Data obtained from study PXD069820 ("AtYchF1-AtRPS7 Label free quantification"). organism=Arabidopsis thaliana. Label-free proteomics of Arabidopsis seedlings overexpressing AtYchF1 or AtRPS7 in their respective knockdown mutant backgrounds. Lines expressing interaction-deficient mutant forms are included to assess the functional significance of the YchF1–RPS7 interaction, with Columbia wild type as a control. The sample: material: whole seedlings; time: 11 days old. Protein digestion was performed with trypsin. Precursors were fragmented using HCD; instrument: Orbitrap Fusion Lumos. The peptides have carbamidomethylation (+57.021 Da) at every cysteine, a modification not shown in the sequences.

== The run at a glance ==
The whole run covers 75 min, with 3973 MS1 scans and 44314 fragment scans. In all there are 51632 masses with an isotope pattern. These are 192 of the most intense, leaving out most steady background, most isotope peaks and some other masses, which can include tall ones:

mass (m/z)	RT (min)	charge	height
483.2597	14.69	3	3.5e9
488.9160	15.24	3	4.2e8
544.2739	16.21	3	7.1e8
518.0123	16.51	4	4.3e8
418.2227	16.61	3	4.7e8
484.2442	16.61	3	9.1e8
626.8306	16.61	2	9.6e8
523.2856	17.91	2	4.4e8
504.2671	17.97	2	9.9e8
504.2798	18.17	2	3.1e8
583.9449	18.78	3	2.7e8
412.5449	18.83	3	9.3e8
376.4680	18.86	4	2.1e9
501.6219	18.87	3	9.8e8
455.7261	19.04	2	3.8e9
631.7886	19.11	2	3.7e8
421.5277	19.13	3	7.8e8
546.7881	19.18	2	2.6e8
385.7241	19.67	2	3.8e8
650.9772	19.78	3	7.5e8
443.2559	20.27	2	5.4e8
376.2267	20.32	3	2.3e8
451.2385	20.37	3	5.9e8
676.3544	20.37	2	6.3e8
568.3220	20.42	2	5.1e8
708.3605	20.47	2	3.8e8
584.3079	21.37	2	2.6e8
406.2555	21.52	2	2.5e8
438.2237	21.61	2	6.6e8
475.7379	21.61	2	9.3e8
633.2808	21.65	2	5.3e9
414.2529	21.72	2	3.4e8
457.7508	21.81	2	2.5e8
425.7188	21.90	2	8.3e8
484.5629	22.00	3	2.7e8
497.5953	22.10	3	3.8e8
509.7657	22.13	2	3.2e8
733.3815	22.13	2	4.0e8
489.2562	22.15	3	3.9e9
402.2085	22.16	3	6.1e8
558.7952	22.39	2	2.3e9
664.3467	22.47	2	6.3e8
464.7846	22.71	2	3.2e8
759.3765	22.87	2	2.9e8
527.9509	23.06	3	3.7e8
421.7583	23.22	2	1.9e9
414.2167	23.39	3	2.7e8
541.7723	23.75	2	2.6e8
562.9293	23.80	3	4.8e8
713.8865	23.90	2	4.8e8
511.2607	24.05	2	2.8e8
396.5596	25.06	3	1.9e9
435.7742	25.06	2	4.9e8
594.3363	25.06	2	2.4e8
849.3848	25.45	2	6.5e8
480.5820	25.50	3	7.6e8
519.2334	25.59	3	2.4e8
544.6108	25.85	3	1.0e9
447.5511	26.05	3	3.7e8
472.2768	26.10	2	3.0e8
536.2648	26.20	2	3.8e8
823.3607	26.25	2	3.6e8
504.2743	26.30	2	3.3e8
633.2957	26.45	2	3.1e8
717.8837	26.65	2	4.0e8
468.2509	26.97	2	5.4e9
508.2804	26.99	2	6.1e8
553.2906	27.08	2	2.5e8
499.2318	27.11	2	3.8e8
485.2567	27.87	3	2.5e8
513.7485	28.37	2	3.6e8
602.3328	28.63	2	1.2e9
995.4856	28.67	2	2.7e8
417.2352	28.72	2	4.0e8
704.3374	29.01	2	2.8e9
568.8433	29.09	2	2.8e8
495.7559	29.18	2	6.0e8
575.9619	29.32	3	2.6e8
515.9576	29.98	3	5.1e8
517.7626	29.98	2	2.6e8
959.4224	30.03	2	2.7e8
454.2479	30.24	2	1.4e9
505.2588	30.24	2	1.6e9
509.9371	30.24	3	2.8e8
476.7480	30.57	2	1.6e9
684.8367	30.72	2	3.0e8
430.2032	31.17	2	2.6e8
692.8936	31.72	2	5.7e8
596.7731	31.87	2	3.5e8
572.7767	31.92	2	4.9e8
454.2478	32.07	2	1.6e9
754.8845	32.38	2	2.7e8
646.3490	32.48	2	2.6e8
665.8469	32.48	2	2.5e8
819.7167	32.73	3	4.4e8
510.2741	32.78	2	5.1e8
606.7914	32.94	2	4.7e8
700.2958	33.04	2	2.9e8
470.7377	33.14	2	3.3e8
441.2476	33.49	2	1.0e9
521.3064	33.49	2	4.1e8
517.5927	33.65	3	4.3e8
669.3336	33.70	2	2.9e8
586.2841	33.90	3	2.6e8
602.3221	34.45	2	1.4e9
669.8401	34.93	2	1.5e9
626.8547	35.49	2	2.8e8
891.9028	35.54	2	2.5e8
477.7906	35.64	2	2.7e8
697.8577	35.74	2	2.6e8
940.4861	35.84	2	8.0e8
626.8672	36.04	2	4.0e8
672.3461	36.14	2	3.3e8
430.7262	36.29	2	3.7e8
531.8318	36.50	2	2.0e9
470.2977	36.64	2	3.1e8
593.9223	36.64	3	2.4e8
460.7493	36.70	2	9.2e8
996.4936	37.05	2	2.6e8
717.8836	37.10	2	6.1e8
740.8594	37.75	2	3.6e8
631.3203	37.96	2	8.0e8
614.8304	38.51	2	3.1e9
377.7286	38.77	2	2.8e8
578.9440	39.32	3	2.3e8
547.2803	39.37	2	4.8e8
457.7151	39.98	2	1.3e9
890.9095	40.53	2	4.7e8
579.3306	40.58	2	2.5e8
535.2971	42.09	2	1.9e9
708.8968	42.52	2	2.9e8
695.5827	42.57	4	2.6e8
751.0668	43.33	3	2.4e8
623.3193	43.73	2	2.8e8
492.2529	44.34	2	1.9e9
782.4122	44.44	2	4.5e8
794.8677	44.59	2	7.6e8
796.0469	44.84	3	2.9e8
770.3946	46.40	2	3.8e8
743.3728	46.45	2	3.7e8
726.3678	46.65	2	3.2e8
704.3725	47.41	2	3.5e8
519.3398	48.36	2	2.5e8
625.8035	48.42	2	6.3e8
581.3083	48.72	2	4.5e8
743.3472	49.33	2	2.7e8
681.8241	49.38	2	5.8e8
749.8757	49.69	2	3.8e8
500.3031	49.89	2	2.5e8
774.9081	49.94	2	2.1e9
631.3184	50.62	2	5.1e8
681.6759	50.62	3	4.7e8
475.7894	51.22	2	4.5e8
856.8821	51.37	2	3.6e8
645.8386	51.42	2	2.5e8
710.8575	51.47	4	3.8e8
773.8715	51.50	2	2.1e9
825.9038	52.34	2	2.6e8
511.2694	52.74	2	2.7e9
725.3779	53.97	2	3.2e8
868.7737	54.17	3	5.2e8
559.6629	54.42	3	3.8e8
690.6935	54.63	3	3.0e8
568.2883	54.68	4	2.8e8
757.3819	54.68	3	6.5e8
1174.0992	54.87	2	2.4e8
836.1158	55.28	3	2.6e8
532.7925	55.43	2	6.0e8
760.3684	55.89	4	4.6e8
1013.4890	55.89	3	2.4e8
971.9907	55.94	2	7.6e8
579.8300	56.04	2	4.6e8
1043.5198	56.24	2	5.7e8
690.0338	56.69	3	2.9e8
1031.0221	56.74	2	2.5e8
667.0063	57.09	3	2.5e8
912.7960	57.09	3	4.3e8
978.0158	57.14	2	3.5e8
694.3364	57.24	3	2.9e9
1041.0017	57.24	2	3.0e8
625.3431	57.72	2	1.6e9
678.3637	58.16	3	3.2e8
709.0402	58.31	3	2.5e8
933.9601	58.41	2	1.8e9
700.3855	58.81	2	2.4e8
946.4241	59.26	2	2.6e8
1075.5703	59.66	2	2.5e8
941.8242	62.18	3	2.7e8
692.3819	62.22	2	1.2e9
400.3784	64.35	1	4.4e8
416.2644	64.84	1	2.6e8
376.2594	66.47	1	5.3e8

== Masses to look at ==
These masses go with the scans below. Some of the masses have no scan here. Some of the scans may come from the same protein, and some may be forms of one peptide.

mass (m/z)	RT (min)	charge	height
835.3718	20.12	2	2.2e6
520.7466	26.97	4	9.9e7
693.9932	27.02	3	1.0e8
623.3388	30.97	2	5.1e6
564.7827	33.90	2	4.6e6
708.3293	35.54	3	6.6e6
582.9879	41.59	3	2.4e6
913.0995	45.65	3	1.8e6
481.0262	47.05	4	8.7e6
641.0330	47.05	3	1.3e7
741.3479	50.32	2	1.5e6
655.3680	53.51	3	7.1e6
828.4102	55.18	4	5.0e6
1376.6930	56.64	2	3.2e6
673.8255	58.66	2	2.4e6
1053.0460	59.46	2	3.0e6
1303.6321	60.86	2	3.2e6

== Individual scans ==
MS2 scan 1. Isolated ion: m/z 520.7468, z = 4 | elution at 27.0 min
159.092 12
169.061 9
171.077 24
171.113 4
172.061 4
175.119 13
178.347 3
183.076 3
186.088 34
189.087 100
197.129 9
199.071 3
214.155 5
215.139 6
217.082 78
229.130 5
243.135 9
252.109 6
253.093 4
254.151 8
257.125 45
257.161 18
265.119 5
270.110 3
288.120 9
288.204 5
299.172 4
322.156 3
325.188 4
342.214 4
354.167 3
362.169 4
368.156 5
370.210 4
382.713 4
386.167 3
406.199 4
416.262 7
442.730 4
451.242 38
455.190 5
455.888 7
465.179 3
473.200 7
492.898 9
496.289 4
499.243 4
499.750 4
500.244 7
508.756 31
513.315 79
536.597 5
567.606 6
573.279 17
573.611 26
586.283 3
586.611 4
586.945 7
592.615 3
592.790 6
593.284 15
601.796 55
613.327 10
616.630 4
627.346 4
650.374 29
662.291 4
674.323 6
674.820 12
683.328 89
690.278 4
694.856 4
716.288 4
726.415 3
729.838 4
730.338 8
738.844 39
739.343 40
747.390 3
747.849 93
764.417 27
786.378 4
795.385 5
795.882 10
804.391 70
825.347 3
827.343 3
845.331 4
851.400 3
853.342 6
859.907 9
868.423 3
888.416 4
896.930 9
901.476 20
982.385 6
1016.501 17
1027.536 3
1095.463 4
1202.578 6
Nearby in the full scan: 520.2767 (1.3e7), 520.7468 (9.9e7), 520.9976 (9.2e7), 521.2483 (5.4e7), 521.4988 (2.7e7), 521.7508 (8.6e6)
Best hit: SEAGQIEYWDHNHPQLR (secure, 99%)
Protein: 12S seed storage protein CRC (CRC, Q96318)
Fragment matches: 159.09 is W immonium; 175.12 is y(1); 186.09 is internal GQ; 189.09 is a(2); 199.07 is b(2)-H2O; 215.14 is internal IE-CO; 217.08 is b(2); 243.14 is internal IE; 252.11 is internal HN; 253.09 is internal DH; 257.13 is internal AGQ; 257.16 is y(4)++; 270.11 is b(3)-H2O; 288.12 is b(3); 288.20 is y(2); 299.17 is internal GQI; 370.21 is internal AGQI; 382.71 is y(6)++; 386.17 is internal EAGQ; 406.20 is internal IEY; 416.26 is y(3); 442.73 is y(7)-NH3++; 451.24 is y(7)++; 455.19 is b(5)-H2O; 455.89 is y(10)+++; 465.18 is internal YWD; 473.20 is b(5); 496.29 is y(4)-NH3; 499.75 is y(8)-H2O++; 500.24 is y(8)-NH3++; 508.76 is y(8)++; 513.32 is y(4); 536.60 is y(12)+++; 586.28 is b(6); 592.79 is y(9)-H2O++; 593.28 is y(9)-NH3++; 601.80 is y(9)++; 650.37 is y(5); 674.32 is y(10)-H2O++; 674.82 is y(10)-NH3++; 683.33 is y(10)++; 738.84 is y(11)-H2O++; 739.34 is y(11)-H2O++ isotope; 747.39 is y(6)-NH3; 747.85 is y(11)++; 764.42 is y(6); 795.39 is y(12)-H2O++; 795.88 is y(12)-NH3++; 804.39 is y(12)++; 859.91 is y(13)-NH3++; 868.42 is y(13)++; 888.42 is y(14)-NH3++; 896.93 is y(14)++; 901.48 is y(7); 1016.50 is y(8); 1202.58 is y(9)

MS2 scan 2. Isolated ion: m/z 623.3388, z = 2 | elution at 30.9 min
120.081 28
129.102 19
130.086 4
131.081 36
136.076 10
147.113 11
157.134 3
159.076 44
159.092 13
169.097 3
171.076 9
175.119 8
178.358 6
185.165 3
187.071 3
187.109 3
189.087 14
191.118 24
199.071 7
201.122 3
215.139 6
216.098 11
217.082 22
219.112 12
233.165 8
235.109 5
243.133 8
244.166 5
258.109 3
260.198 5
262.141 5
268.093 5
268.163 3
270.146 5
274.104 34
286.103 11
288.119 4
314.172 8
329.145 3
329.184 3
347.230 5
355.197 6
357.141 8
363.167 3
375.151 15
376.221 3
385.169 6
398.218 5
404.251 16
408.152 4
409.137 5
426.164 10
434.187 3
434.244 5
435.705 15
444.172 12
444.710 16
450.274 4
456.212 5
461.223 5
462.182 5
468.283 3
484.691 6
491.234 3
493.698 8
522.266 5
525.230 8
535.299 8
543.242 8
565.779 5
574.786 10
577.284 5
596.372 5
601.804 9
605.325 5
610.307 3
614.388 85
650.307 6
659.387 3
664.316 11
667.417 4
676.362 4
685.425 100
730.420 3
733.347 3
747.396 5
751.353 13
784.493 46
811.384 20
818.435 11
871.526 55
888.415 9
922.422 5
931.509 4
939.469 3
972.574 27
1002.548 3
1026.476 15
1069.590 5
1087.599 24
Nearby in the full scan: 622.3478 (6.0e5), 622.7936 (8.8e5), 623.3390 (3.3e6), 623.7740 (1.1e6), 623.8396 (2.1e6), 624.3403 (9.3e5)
Best hit: SADTSVAPLGSLK (secure, 99%)
Protein: Citrate synthase 3, peroxisomal (CSY3, Q9SJH7)
Fragment matches: 129.10 is y(1)-H2O; 130.09 is y(1)-NH3; 131.08 is a(2); 147.11 is y(1); 159.08 is b(2); 169.10 is internal AP; 171.08 is internal TS-H2O; 187.07 is internal AD; 187.11 is internal SV; 189.09 is internal TS; 199.07 is internal DT-H2O; 201.12 is internal SL; 217.08 is internal DT; 260.20 is y(2); 268.16 is internal VAP; 274.10 is b(3); 288.12 is internal ADT; 347.23 is y(3); 355.20 is internal SVAP; 357.14 is b(4)-H2O; 375.15 is b(4); 404.25 is y(4); 434.19 is a(5); 444.17 is b(5)-H2O; 462.18 is b(5); 468.28 is internal PLGSL; 535.30 is y(11)-H2O++; 543.24 is b(6)-H2O; 596.37 is y(6)-H2O; 614.39 is y(6); 667.42 is y(7)-H2O; 685.43 is y(7); 784.49 is y(8); 871.53 is y(9); 972.57 is y(10); 1069.59 is y(11)-H2O; 1087.60 is y(11)

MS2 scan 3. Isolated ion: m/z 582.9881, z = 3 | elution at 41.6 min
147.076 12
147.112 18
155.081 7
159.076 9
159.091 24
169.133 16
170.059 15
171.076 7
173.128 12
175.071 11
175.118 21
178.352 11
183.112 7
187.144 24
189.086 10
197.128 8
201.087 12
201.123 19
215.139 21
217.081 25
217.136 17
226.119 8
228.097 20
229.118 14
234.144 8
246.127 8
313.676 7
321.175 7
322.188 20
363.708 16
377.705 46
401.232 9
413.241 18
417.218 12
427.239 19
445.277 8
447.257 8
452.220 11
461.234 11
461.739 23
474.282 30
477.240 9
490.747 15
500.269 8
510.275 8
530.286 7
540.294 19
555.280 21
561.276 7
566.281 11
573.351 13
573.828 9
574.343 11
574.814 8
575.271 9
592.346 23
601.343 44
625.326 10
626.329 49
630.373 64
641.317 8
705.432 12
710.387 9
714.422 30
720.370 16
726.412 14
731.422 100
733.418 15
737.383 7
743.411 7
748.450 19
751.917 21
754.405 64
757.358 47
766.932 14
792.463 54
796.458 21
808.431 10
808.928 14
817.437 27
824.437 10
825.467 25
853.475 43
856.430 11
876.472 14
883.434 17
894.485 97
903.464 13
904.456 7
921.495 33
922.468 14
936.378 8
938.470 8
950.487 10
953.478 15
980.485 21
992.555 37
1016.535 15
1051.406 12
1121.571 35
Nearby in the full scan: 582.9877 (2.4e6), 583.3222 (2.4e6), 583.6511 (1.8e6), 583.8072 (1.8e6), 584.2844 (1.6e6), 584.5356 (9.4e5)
Best hit: IMRPQQVYTGVWLR (secure, 99%)
Protein: Citrate synthase 3, peroxisomal (CSY3, Q9SJH7)
Fragment matches: 159.09 is W immonium; 175.12 is y(1); 201.12 is b(3)++; 217.14 is a(2); 313.68 is b(5)++; 377.71 is b(6)++; 401.23 is b(3); 427.24 is b(7)++; 474.28 is y(3); 510.28 is internal RPQQ; 573.35 is y(4); 630.37 is y(5); 726.41 is a(6); 731.42 is y(6); 737.38 is b(6)-NH3; 743.41 is y(12)-NH3++; 751.92 is y(12)++; 754.41 is b(6); 808.43 is y(13)-H2O++; 808.93 is y(13)-NH3++; 817.44 is y(13)++; 853.48 is b(7); 876.47 is y(7)-H2O; 894.49 is y(7); 1016.54 is b(8)

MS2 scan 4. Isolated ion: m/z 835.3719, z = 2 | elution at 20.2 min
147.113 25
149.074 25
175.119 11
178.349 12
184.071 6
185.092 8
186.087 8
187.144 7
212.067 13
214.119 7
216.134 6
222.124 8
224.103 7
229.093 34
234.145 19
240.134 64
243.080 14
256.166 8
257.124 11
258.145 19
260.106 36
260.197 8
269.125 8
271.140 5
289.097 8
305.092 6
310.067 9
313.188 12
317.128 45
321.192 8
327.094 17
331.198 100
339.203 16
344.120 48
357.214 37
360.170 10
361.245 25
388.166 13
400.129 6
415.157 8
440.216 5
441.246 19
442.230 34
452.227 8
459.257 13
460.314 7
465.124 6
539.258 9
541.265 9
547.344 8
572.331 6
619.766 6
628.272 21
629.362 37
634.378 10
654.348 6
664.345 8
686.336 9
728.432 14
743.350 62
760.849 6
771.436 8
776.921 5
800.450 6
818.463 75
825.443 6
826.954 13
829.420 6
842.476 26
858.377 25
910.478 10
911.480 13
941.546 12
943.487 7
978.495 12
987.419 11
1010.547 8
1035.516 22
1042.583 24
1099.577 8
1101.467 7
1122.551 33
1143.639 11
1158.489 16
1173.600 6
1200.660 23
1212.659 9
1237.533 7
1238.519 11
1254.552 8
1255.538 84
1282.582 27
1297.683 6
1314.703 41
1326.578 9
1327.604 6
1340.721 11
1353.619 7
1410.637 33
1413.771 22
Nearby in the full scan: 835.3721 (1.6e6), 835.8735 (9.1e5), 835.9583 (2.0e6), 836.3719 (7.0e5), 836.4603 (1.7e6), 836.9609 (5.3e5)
Best hit: MQGACSGCPSSSVTLK (secure, 99%)
Protein: NifU-like protein 4, mitochondrial (NIFU4, Q9LIG6) (or a close relative)
Fragment matches: 147.11 is y(1); 243.08 is b(2)-NH3; 257.12 is internal QGA; 260.11 is b(2); 260.20 is y(2); 289.10 is internal GAC; 305.09 is internal CSG; 317.13 is b(3); 360.17 is a(4); 361.25 is y(3); 388.17 is b(4); 460.31 is y(4); 465.12 is internal CSGC; 547.34 is y(5); 634.38 is y(6); 760.85 is y(15)-H2O++; 800.45 is y(8)-H2O; 818.46 is y(8); 978.50 is y(9); 1035.52 is y(10); 1122.55 is y(11); 1282.58 is y(12); 1353.62 is y(13); 1410.64 is y(14)
Further peaks fit a co-eluting peptide: EKVNGTTVNVGIQPSK (2+), giving 234.15 is y(2); 258.15 is b(2); 331.20 is y(3); 357.21 is b(3); 459.26 is y(4); 629.36 is y(6); 728.43 is y(7); 842.48 is y(8); 941.55 is y(9); 943.49 is b(9); 1099.58 is b(11); 1143.64 is y(11); 1200.66 is y(12); 1212.66 is b(12); 1314.70 is y(13); 1340.72 is b(13); 1413.77 is y(14)

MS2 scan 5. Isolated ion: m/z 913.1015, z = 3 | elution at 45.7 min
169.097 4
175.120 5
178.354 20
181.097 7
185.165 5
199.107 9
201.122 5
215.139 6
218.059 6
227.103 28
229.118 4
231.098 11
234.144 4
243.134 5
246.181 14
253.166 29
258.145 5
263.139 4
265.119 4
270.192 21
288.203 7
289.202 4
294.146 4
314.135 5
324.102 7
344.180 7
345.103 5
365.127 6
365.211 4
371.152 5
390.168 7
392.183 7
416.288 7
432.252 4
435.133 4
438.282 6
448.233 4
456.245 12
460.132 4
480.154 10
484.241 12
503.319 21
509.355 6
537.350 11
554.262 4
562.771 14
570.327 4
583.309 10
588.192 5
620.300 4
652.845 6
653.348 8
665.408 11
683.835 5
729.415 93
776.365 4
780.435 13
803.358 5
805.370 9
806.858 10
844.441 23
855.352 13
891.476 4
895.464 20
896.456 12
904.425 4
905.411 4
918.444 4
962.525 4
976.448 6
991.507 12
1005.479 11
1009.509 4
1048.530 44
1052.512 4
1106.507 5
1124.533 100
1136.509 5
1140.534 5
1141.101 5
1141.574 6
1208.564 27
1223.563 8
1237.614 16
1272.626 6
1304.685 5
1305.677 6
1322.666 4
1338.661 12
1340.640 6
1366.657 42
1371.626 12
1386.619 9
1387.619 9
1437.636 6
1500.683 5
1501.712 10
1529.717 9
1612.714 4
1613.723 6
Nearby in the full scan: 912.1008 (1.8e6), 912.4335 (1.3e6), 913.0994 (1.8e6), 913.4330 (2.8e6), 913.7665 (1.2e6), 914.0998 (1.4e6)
Best hit: IRPAVQDDGGDIEYCGFDPESGIVK (secure, 99%)
Protein: NifU-like protein 4, mitochondrial (NIFU4, Q9LIG6)
Fragment matches: 169.10 is internal PA; 175.12 is b(3)-H2O++; 199.11 is internal PE-CO; 201.12 is internal DI-CO; 215.14 is internal IE-CO; 218.06 is internal CG; 227.10 is internal PE; 229.12 is internal DI; 243.13 is internal IE; 246.18 is y(2); 253.17 is b(2)-NH3; 258.15 is internal SGI; 270.19 is b(2); 314.14 is internal PES; 324.10 is internal YC; 345.10 is internal DDGG; 365.13 is internal CGF; 365.21 is y(7)++; 416.29 is y(4); 438.28 is b(4); 448.23 is b(8)++; 480.15 is internal CGFD; 484.24 is internal PESGI; 503.32 is y(5); 509.36 is a(5); 537.35 is b(5); 554.26 is b(11)-NH3++; 562.77 is b(11)++; 583.31 is internal PESGIV; 665.41 is b(6); 683.84 is b(13)++; 729.42 is y(7); 780.44 is b(7); 844.44 is y(8); 895.46 is b(8); 991.51 is y(9); 1009.51 is b(10); 1048.53 is y(10); 1124.53 is b(11); 1208.56 is y(11); 1237.61 is b(12); 1338.66 is a(13); 1366.66 is b(13); 1371.63 is y(12); 1529.72 is b(14)

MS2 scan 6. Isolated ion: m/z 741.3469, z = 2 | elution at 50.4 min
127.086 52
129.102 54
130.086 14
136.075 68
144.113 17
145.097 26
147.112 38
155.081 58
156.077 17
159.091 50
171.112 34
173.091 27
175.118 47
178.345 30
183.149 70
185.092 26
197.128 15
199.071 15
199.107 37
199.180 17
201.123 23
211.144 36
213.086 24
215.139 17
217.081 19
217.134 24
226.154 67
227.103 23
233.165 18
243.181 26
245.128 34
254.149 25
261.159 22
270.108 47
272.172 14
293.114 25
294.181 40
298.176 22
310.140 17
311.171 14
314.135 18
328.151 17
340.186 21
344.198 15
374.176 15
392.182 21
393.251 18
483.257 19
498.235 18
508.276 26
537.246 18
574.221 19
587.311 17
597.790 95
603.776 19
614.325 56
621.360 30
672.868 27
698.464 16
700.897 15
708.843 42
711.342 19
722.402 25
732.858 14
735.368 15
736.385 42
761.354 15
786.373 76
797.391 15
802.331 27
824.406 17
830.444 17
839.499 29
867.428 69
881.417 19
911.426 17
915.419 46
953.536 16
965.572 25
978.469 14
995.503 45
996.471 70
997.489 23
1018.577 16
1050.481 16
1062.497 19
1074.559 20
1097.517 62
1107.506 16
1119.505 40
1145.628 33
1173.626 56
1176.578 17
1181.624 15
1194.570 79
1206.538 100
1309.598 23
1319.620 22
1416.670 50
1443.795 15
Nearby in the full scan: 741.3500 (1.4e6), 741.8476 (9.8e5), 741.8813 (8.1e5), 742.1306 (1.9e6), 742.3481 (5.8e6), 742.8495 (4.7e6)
Best hit: ATDPTEMDLDVFK (secure, 99%)
Protein: Actin-depolymerizing factor 3 (ADF3, Q9ZSK4)
Fragment matches: 129.10 is y(1)-H2O; 130.09 is y(1)-NH3; 145.10 is a(2); 147.11 is y(1); 155.08 is b(2)-H2O; 173.09 is b(2); 270.11 is b(3)-H2O; 294.18 is y(2); 310.14 is internal PTE-H2O; 314.14 is internal TDP; 328.15 is internal PTE; 393.25 is y(3); 508.28 is y(4); 574.22 is internal PTEMD; 597.79 is y(10)++; 621.36 is y(5); 736.39 is y(6); 867.43 is y(7); 996.47 is y(8); 1097.52 is y(9); 1194.57 is y(10); 1309.60 is y(11)

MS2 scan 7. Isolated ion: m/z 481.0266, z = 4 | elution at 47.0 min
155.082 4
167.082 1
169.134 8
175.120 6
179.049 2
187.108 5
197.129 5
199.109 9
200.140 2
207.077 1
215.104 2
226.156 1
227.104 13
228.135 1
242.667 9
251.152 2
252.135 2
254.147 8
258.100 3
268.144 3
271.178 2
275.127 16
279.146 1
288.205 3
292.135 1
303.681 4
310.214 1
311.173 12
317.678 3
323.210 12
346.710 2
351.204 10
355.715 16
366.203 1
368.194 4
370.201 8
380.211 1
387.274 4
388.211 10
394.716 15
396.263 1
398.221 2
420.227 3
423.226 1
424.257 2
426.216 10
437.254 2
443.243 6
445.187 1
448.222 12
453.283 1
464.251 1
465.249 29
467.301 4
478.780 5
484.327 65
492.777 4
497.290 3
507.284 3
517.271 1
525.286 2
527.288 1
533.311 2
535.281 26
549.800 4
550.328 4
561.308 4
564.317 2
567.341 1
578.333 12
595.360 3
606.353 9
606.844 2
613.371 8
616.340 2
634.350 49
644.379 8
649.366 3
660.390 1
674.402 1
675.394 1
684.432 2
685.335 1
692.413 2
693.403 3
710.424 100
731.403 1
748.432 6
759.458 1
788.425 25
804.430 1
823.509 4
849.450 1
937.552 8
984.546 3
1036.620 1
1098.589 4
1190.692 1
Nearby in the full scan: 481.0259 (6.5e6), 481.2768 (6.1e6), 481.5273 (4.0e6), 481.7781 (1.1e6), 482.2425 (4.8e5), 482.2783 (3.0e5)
Best hit: HHLFVPGPVNIPEPVIR (secure, 99%)
Protein: Serine--glyoxylate aminotransferase (AGT1, Q56YA5)
Fragment matches: 155.08 is internal PG; 169.13 is internal VP-CO; 175.12 is y(1); 197.13 is internal VP; 199.11 is internal PE-CO; 200.14 is internal NI-CO; 227.10 is internal PE; 228.14 is internal NI; 242.67 is y(4)++; 251.15 is internal HL; 252.14 is internal PGP; 268.14 is b(4)++; 271.18 is y(2)-NH3; 275.13 is b(2); 288.21 is y(2); 310.21 is internal PVI; 311.17 is internal PVN; 317.68 is b(5)++; 346.71 is y(6)-H2O++; 351.20 is internal VPGP; 355.72 is y(6)++; 366.20 is b(6)++; 368.19 is internal GPVN; 370.20 is b(3)-H2O; 387.27 is y(3); 388.21 is b(3); 394.72 is b(7)++; 398.22 is internal HLF; 423.23 is internal PEPV; 424.26 is internal PVNI; 443.24 is b(8)++; 465.25 is internal PGPVN; 467.30 is y(4)-NH3; 484.33 is y(4); 492.78 is b(9)++; 497.29 is internal HLFV; 507.28 is a(4); 517.27 is b(4)-H2O; 535.28 is b(4); 549.80 is b(10)++; 567.34 is y(10)++; 578.33 is internal PGPVNI; 595.36 is y(5)-H2O; 606.35 is a(5); 613.37 is y(5); 616.34 is b(5)-H2O; 634.35 is b(5); 644.38 is y(12)++; 692.41 is y(6)-H2O; 693.40 is y(6)-NH3; 710.42 is y(6); 731.40 is b(6); 788.43 is b(7); 823.51 is y(7); 937.55 is y(8); 984.55 is b(9); 1036.62 is y(9); 1098.59 is b(10); 1190.69 is y(11)

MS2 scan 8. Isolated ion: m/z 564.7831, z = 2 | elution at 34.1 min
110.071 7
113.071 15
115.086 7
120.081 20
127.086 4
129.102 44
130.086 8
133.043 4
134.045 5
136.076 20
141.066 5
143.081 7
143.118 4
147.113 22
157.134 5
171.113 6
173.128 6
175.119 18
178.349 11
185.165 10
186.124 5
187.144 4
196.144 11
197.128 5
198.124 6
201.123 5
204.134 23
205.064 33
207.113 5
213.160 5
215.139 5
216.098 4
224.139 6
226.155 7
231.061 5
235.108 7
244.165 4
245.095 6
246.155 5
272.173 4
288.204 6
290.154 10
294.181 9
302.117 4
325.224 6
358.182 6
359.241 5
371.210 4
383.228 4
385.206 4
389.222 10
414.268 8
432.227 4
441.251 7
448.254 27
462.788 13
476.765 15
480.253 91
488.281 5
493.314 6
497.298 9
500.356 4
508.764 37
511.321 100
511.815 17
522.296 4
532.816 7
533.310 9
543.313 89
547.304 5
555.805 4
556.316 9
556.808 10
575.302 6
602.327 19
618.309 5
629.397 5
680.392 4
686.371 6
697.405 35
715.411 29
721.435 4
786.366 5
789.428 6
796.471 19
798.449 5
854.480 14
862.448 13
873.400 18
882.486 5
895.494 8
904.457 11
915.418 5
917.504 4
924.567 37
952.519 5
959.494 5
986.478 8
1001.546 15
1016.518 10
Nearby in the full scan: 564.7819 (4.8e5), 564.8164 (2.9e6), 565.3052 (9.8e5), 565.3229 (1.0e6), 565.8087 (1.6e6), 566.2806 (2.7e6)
Best hit: AALSDDYFVK (probable, 90%)
Protein: Citrate synthase 3, peroxisomal (CSY3, Q9SJH7)
Fragment matches: 115.09 is a(2); 120.08 is F immonium; 129.10 is y(1)-H2O; 130.09 is y(1)-NH3; 136.08 is Y immonium; 143.08 is b(2); 147.11 is y(1); 556.32 is y(4); 786.37 is y(6); 873.40 is y(7); 986.48 is y(8)
Further peaks fit a co-eluting peptide: IGPM(ox)LNELAR (2+), giving 171.11 is b(2); 175.12 is y(1); 246.16 is y(2); 359.24 is y(3); 488.28 is y(4); 602.33 is y(5); 715.41 is y(6); 862.45 is y(7); 959.49 is y(8); 1016.52 is y(9)

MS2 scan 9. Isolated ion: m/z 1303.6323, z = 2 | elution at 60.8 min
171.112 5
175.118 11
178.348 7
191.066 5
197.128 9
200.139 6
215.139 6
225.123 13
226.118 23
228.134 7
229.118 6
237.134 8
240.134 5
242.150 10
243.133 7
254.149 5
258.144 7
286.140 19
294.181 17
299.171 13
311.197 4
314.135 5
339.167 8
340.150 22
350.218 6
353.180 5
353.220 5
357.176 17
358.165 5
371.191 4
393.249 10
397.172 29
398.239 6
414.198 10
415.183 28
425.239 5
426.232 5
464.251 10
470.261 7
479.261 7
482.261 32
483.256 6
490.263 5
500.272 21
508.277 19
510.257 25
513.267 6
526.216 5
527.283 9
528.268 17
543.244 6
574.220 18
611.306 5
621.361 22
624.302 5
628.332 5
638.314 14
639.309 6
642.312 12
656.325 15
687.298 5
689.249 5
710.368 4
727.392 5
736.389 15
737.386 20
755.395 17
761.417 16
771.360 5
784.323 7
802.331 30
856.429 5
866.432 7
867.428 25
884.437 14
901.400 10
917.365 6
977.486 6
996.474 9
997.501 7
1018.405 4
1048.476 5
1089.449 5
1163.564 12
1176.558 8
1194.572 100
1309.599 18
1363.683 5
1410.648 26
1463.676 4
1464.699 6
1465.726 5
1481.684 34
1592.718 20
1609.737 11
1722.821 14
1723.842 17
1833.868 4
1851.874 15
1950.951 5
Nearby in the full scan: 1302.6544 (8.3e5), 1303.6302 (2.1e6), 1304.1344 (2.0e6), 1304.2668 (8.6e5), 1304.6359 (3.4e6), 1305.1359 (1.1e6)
Against scan 6, this peptide measures about 1124.57 Da heavier. Shared peaks include scan 6's y(3), y(4), y(5), y(6), y(7), y(8), y(10) and y(11).
Best hit: ELDGIQVELQATDPTEMDLDVFK (secure, 99%)
Protein: Actin-depolymerizing factor 3 (ADF3, Q9ZSK4)
Fragment matches: 171.11 is internal GI; 200.14 is internal QV-CO; 215.14 is a(2); 225.12 is b(2)-H2O; 228.13 is internal QV; 229.12 is internal LD; 242.15 is internal IQ; 243.13 is b(2); 286.14 is internal LDG; 294.18 is y(2); 299.17 is internal GIQ; 314.14 is internal TDP; 339.17 is internal QVE-H2O; 340.15 is b(3)-H2O; 353.18 is internal ELQ-H2O; 357.18 is internal QVE; 358.17 is b(3); 371.19 is internal ELQ; 393.25 is y(3); 397.17 is b(4)-H2O; 398.24 is internal GIQV; 414.20 is internal DGIQ; 415.18 is b(4); 470.26 is internal IQVE; 490.26 is y(4)-H2O; 500.27 is a(5); 508.28 is y(4); 510.26 is b(5)-H2O; 528.27 is b(5); 574.22 is internal PTEMD; 621.36 is y(5); 628.33 is a(6); 638.31 is b(6)-H2O; 656.33 is b(6); 687.30 is internal PTEMDL; 736.39 is y(6); 737.39 is b(7)-H2O; 755.40 is b(7); 866.43 is b(8)-H2O; 867.43 is y(7); 884.44 is b(8); 996.47 is y(8); 1176.56 is y(10)-H2O; 1194.57 is y(10); 1309.60 is y(11); 1410.65 is y(12); 1463.68 is y(13)-H2O; 1481.68 is y(13); 1592.72 is y(14)-NH3; 1609.74 is y(14); 1722.82 is y(15); 1833.87 is y(16)-H2O; 1851.87 is y(16); 1950.95 is y(17)

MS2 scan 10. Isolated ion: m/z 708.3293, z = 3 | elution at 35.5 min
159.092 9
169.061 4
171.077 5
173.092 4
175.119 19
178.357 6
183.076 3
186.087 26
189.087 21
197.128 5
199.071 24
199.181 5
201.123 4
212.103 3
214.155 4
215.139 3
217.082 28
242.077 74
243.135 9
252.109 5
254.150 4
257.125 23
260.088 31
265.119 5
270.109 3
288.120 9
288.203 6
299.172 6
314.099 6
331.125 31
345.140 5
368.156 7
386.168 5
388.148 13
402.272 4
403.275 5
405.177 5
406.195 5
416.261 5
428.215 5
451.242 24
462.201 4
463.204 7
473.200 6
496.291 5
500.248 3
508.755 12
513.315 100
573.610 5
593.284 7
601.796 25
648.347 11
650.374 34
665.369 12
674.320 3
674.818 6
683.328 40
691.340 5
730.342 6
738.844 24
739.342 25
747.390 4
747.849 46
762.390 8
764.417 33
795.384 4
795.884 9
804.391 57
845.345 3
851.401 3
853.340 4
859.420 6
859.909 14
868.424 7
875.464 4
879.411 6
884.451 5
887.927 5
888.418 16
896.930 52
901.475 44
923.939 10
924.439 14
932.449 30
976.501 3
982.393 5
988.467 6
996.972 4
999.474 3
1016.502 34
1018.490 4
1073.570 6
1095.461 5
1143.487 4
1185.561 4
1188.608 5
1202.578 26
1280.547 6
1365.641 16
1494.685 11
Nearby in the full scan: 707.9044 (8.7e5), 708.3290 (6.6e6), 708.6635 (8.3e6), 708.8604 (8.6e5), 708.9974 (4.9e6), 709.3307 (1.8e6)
Relative to scan 1, the neutral mass is about 43.01 Da heavier. Recurring here: scan 1's y(8)++, y(9), y(9)++, y(10)++, y(11)++, y(12)++, y(13)++ and y(14)++. Moved by the same mass: that scan's b(2) to 260.09, b(3) to 331.13.
Best hit: (carb)-SEAGQIEYWDHNHPQLR (probable, 90%)
Protein: 12S seed storage protein CRC (CRC, Q96318)
Fragment matches: 159.09 is W immonium; 175.12 is y(1); 186.09 is internal GQ; 215.14 is internal IE-CO; 242.08 is b(2)-H2O; 243.14 is internal IE; 252.11 is internal HN; 257.13 is internal AGQ; 260.09 is b(2); 288.20 is y(2); 299.17 is internal GQI; 331.13 is b(3); 386.17 is internal EAGQ; 388.15 is b(4); 406.20 is internal IEY; 416.26 is y(3); 428.22 is internal GQIE; 451.24 is y(7)++; 496.29 is y(4)-NH3; 508.76 is y(8)++; 513.32 is y(4); 593.28 is y(9)-NH3++; 601.80 is y(9)++; 650.37 is y(5); 674.32 is y(10)-H2O++; 674.82 is y(10)-NH3++; 683.33 is y(10)++; 738.84 is y(11)-H2O++; 739.34 is y(11)-NH3++; 747.39 is y(6)-NH3; 747.85 is y(11)++; 764.42 is y(6); 795.38 is y(12)-H2O++; 795.88 is y(12)-NH3++; 804.39 is y(12)++; 859.42 is y(13)-H2O++; 859.91 is y(13)-NH3++; 868.42 is y(13)++; 884.45 is y(7)-NH3; 887.93 is y(14)-H2O++; 888.42 is y(14)-NH3++; 896.93 is y(14)++; 901.48 is y(7); 923.94 is y(15)-NH3++; 924.44 is y(15)-NH3++ isotope; 932.45 is y(15)++; 996.97 is y(16)++; 999.47 is y(8)-NH3; 1016.50 is y(8); 1185.56 is y(9)-NH3; 1202.58 is y(9); 1365.64 is y(10); 1494.69 is y(11)

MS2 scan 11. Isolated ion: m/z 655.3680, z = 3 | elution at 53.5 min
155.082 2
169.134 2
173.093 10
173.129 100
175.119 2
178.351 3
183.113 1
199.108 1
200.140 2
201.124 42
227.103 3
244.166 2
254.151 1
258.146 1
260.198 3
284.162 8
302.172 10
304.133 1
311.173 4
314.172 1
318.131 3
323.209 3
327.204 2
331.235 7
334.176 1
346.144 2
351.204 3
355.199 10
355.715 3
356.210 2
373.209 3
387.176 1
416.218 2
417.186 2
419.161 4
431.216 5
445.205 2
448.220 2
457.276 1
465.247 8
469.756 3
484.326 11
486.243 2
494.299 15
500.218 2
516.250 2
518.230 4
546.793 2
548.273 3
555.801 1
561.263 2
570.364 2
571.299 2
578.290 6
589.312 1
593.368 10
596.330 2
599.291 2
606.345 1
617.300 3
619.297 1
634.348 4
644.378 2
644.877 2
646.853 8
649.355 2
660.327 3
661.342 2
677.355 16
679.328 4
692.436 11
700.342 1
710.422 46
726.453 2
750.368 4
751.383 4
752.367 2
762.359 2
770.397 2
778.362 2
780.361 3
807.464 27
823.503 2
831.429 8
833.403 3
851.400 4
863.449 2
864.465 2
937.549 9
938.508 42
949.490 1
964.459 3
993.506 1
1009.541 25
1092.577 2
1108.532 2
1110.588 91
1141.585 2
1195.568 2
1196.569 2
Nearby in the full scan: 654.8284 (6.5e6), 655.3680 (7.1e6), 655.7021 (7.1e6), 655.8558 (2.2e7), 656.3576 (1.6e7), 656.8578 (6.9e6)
Relative to scan 7, the neutral mass is about 43.00 Da heavier. Recurring here: scan 7's y(1), y(4), y(6), y(6)++, y(7), y(8) and y(12)++. Shifted by that mass: scan 7's b(2) to 318.13, b(3) to 431.22, b(4) to 578.29, b(5) to 677.36, b(7) to 831.43.
Best hit: (carb)-HHLFVPGPVNIPEPVIR (favoured, 70%); something else (outside chance, 30%)
Protein: Serine--glyoxylate aminotransferase (AGT1, Q56YA5), if the peptide is right
Fragment matches: 175.12 is y(1); 254.15 is internal VPG; 311.17 is internal PVN; 318.13 is b(2); 327.20 is internal VNI; 351.20 is internal VPGP; 355.72 is y(6)++; 416.22 is b(7)++; 431.22 is b(3); 465.25 is internal PGPVN; 484.33 is y(4); 571.30 is b(10)++; 578.29 is b(4); 644.38 is y(12)++; 644.88 is y(12)++ isotope; 649.36 is a(5); 677.36 is b(5); 710.42 is y(6); 823.50 is y(7); 831.43 is b(7); 937.55 is y(8); 1009.54 is b(9)-H2O; 1141.59 is b(10)

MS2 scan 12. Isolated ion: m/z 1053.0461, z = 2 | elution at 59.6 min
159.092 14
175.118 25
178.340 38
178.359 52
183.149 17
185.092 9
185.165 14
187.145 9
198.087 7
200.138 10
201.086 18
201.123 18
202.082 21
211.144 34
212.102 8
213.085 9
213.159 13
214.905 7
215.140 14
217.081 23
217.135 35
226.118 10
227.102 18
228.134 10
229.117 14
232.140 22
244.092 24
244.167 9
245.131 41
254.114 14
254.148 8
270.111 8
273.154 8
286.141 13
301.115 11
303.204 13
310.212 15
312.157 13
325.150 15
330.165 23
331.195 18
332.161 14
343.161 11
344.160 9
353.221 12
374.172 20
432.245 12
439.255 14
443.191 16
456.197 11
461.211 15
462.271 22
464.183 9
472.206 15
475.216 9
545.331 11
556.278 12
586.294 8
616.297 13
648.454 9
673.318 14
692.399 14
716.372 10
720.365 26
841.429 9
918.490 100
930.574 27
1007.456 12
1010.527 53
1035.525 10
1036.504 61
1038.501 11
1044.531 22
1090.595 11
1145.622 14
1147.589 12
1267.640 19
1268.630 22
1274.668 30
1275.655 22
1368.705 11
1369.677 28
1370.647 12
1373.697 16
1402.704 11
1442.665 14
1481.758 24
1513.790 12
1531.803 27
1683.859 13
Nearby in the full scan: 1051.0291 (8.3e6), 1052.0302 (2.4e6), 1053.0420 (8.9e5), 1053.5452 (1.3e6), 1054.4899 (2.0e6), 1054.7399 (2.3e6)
Best hit: MLSEIGTVENIPEFIEGVK (secure, 99%)
Protein: Citrate synthase 3, peroxisomal (CSY3, Q9SJH7)
Fragment matches: 217.14 is a(2); 245.13 is b(2); 286.14 is internal EGV; 303.20 is y(3); 312.16 is internal LSE-H2O; 325.15 is internal VEN-H2O; 330.17 is internal LSE; 332.16 is b(3); 343.16 is internal VEN; 374.17 is internal PEF; 432.25 is y(4); 443.19 is b(4)-H2O; 461.21 is b(4); 545.33 is y(5); 556.28 is b(5)-H2O; 616.30 is internal PEFIE; 673.32 is internal PEFIEG; 692.40 is y(6); 918.49 is y(8); 1044.53 is precursor-NH3++; 1145.62 is y(10); 1267.64 is b(12)-NH3; 1274.67 is y(11); 1513.79 is y(14)-H2O; 1531.80 is y(14)

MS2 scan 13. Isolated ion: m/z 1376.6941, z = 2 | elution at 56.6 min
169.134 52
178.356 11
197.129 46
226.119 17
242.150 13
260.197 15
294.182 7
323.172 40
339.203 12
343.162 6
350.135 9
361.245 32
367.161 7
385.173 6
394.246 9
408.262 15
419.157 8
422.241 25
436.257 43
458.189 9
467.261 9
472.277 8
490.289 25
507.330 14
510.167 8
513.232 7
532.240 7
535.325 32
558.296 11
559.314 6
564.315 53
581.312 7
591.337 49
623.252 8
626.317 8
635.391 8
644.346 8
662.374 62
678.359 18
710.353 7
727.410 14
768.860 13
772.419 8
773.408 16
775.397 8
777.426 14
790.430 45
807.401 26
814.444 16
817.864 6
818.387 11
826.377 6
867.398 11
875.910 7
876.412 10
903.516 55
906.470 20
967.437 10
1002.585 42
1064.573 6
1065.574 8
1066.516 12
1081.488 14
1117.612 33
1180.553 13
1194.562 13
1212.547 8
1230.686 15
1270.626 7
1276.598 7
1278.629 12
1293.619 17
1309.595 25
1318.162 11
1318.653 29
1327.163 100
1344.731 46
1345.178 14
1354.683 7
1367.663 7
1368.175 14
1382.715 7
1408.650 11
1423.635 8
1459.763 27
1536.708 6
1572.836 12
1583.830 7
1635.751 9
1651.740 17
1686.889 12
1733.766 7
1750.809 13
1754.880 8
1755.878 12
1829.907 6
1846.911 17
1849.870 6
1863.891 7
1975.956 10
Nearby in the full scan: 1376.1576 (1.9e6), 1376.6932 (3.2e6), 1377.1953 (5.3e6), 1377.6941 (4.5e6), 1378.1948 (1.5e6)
Best hit: VPPQLQNECNLDNLDVLQATETIK (secure, 99%)
Protein: 12S seed storage protein CRC (CRC, Q96318)
Fragment matches: 169.13 is a(2); 197.13 is b(2); 226.12 is internal PQ; 242.15 is internal QL; 260.20 is y(2); 294.18 is b(3); 323.17 is internal PPQ; 339.20 is internal PQL; 343.16 is internal NLD; 361.25 is y(3); 394.25 is a(4); 422.24 is b(4); 436.26 is internal PPQL; 458.19 is internal DNLD; 467.26 is internal PQLQ; 472.28 is y(4)-H2O; 490.29 is y(4); 507.33 is a(5); 535.33 is b(5); 564.32 is internal PPQLQ; 591.34 is y(5); 662.37 is y(6); 678.36 is internal PPQLQN; 710.35 is internal PQLQNE; 772.42 is y(7)-H2O; 773.41 is y(7)-NH3; 777.43 is b(7); 790.43 is y(7); 903.52 is y(8); 906.47 is b(8); 1002.59 is y(9); 1117.61 is y(10); 1180.55 is b(10); 1230.69 is y(11); 1276.60 is b(11)-NH3; 1278.63 is y(22)++; 1293.62 is b(11); 1318.16 is y(23)-H2O++; 1318.65 is y(23)-NH3++; 1327.16 is y(23)++; 1344.73 is y(12); 1368.18 is precursor-NH3++; 1408.65 is b(12); 1459.76 is y(13); 1572.84 is y(14); 1686.89 is y(15); 1733.77 is b(15)-NH3; 1750.81 is b(15); 1829.91 is y(16)-NH3; 1846.91 is y(16); 1849.87 is b(16); 1975.96 is y(17)

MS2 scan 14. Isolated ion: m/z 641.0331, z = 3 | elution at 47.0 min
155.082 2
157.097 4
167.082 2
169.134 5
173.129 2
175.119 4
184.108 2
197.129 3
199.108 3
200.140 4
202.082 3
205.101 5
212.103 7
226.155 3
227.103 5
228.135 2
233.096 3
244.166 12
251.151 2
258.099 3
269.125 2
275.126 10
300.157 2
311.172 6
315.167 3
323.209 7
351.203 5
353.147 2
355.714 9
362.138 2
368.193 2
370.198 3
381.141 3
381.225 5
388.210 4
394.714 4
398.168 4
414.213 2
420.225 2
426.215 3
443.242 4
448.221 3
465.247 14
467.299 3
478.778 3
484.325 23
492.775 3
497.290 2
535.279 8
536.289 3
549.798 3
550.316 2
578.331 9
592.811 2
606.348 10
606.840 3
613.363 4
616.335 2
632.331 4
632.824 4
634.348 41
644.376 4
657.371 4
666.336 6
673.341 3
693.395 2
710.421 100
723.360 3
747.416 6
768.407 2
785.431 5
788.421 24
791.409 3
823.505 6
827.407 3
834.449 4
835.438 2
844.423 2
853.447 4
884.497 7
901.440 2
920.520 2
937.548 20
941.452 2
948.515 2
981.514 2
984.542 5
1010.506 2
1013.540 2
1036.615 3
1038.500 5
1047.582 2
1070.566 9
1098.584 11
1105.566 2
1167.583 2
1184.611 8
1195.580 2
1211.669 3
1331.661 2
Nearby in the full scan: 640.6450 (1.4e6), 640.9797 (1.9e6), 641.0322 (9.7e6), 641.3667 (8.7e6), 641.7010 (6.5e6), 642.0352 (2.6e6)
The same neutral mass as scan 7, in a different charge state and at about the same time. Recurring here: scan 7's y(4), y(5), y(6), y(6)++, y(7), y(8), y(9) and y(12)++.
Best hit: HHLFVPGPVNIPEPVIR (secure, 99%)
Protein: Serine--glyoxylate aminotransferase (AGT1, Q56YA5)
Fragment matches: 155.08 is internal PG; 169.13 is internal VP-CO; 175.12 is y(1); 197.13 is internal VP; 199.11 is internal PE-CO; 200.14 is internal NI-CO; 227.10 is internal PE; 228.14 is internal NI; 251.15 is internal HL; 275.13 is b(2); 311.17 is internal PVN; 351.20 is internal VPGP; 355.71 is y(6)++; 368.19 is internal GPVN; 370.20 is b(3)-H2O; 388.21 is b(3); 394.71 is b(7)++; 443.24 is b(8)++; 465.25 is internal PGPVN; 467.30 is y(4)-NH3; 484.33 is y(4); 492.78 is b(9)++; 497.29 is internal HLFV; 535.28 is b(4); 549.80 is b(10)++; 578.33 is internal PGPVNI; 606.35 is a(5); 613.36 is y(5); 616.34 is b(5)-H2O; 634.35 is b(5); 644.38 is y(12)++; 693.40 is y(6)-NH3; 710.42 is y(6); 788.42 is b(7); 823.51 is y(7); 920.52 is y(8)-NH3; 937.55 is y(8); 984.54 is b(9); 1036.62 is y(9); 1098.58 is b(10); 1211.67 is b(11)
Further peaks fit a co-eluting peptide: TMEINPENSIMDELRK (3+), giving 233.10 is b(2); 362.14 is b(3); 791.41 is y(6); 1105.57 is y(9); 1331.66 is y(11)

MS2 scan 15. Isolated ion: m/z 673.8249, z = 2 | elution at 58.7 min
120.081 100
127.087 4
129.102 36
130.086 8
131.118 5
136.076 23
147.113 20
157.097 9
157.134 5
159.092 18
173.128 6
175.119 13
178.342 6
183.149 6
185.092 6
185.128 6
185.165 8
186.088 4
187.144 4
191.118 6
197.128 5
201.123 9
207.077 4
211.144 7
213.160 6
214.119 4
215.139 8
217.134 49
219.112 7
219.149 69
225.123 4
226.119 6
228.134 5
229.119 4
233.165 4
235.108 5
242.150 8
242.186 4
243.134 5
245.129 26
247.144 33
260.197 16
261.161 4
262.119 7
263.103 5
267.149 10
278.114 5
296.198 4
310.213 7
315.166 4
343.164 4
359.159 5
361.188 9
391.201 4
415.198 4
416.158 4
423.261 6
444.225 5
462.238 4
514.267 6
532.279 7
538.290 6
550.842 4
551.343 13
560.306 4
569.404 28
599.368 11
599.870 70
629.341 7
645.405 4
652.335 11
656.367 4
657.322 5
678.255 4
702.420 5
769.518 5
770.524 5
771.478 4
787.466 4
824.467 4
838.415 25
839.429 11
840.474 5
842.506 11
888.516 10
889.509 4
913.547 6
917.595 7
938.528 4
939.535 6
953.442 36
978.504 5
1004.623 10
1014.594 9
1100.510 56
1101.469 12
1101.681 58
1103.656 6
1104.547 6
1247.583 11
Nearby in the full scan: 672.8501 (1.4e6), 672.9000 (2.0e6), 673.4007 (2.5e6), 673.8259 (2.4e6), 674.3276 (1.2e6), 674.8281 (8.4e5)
Best hit: VFFDWNDYLK (secure, 99%)
Protein: Serine--glyoxylate aminotransferase (AGT1, Q56YA5)
Fragment matches: 120.08 is F immonium; 129.10 is y(1)-H2O; 130.09 is y(1)-NH3; 136.08 is Y immonium; 147.11 is y(1); 159.09 is W immonium; 219.15 is a(2); 242.19 is y(2)-H2O; 247.14 is b(2); 260.20 is y(2); 416.16 is internal DWN; 423.26 is y(3); 538.29 is y(4); 652.34 is y(5); 838.42 is y(6); 953.44 is y(7); 1100.51 is y(8); 1247.58 is y(9)

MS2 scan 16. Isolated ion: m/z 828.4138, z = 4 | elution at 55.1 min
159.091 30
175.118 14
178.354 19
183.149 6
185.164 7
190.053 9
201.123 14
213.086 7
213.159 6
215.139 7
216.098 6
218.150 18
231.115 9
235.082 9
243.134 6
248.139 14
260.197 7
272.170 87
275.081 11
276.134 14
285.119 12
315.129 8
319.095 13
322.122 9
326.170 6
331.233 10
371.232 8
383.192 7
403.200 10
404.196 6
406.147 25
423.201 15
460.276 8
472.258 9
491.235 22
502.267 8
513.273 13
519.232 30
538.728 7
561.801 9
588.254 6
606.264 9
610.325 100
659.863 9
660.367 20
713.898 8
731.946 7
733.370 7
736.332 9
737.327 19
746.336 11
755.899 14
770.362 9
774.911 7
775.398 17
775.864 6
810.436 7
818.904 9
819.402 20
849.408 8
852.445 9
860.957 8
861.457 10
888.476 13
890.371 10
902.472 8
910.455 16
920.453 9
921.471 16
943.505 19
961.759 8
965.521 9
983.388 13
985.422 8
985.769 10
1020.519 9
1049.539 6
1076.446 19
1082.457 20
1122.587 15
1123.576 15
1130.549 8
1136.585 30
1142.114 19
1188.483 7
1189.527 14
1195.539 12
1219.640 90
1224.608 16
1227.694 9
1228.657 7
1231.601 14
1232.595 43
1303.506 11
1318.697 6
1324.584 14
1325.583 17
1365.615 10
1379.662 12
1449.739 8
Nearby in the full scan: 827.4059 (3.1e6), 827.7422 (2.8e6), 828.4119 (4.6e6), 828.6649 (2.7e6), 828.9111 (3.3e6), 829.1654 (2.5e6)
Best hit: NCTQKEEWISNTVTAVMVPPHIDGSEIVR (secure, 99%)
Protein: Serine--glyoxylate aminotransferase (AGT1, Q56YA5)
Fragment matches: 159.09 is W immonium; 175.12 is y(1); 275.08 is b(2); 371.23 is internal VTAV; 403.20 is internal TAVM; 423.20 is internal HIDG; 513.27 is y(9)++; 538.73 is b(8)++; 561.80 is y(10)++; 610.33 is y(11)++; 659.86 is y(12)++; 660.37 is y(6); 737.33 is b(12)-H2O++; 746.34 is b(12)++; 774.91 is y(14)++; 775.40 is y(7); 810.44 is y(15)++; 852.45 is y(16)-NH3++; 860.96 is y(16)++; 861.46 is y(16)++ isotope; 888.48 is y(8); 890.37 is b(7); 1076.45 is b(8); 1122.59 is y(10); 1189.53 is b(9); 1219.64 is y(11); 1318.70 is y(12); 1449.74 is y(13)

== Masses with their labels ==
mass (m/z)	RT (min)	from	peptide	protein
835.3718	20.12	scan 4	MQGACSGCPSSSVTLK	NIFU4 (or a close relative)
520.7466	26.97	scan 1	SEAGQIEYWDHNHPQLR	CRC
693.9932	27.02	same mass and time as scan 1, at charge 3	SEAGQIEYWDHNHPQLR	CRC
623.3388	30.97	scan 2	SADTSVAPLGSLK	CSY3
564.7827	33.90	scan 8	AALSDDYFVK	CSY3
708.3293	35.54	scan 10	(carb)-SEAGQIEYWDHNHPQLR	CRC
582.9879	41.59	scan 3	IMRPQQVYTGVWLR	CSY3
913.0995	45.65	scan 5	IRPAVQDDGGDIEYCGFDPESGIVK	NIFU4
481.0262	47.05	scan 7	HHLFVPGPVNIPEPVIR	AGT1
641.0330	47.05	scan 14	HHLFVPGPVNIPEPVIR	AGT1
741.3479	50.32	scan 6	ATDPTEMDLDVFK	ADF3
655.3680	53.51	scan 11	(carb)-HHLFVPGPVNIPEPVIR (uncertain)	AGT1, if the peptide is right
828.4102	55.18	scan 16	NCTQKEEWISNTVTAVMVPPHIDGSEIVR	AGT1
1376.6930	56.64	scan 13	VPPQLQNECNLDNLDVLQATETIK	CRC
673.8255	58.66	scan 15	VFFDWNDYLK	AGT1
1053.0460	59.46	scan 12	MLSEIGTVENIPEFIEGVK	CSY3
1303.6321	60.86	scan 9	ELDGIQVELQATDPTEMDLDVFK	ADF3

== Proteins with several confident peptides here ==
- Scans 1, 10 and 13: 2 peptides of 12S seed storage protein CRC (CRC, Q96318). These scans cover residues 29-69 of its 524 residues.
- Scans 2, 3, 8 and 12: 4 peptides of Citrate synthase 3, peroxisomal (CSY3, Q9SJH7). These scans cover residues 34-46, 329-347, 397-406 and 458-471 of its 509 residues.
- Scans 4 and 5: 2 peptides of NifU-like protein 4, mitochondrial (NIFU4, Q9LIG6). These scans cover residues 204-228 and 231-246 of its 283 residues. 1 of the peptides could also come from a close relative.
- Scans 6 and 9: 2 peptides of Actin-depolymerizing factor 3 (ADF3, Q9ZSK4). These scans cover residues 113-135 of its 139 residues.
- Scans 7, 14, 15 and 16: 3 peptides of Serine--glyoxylate aminotransferase (AGT1, Q56YA5). These scans cover residues 10-26, 230-239 and 296-324 of its 401 residues. Scan 11 may belong here too.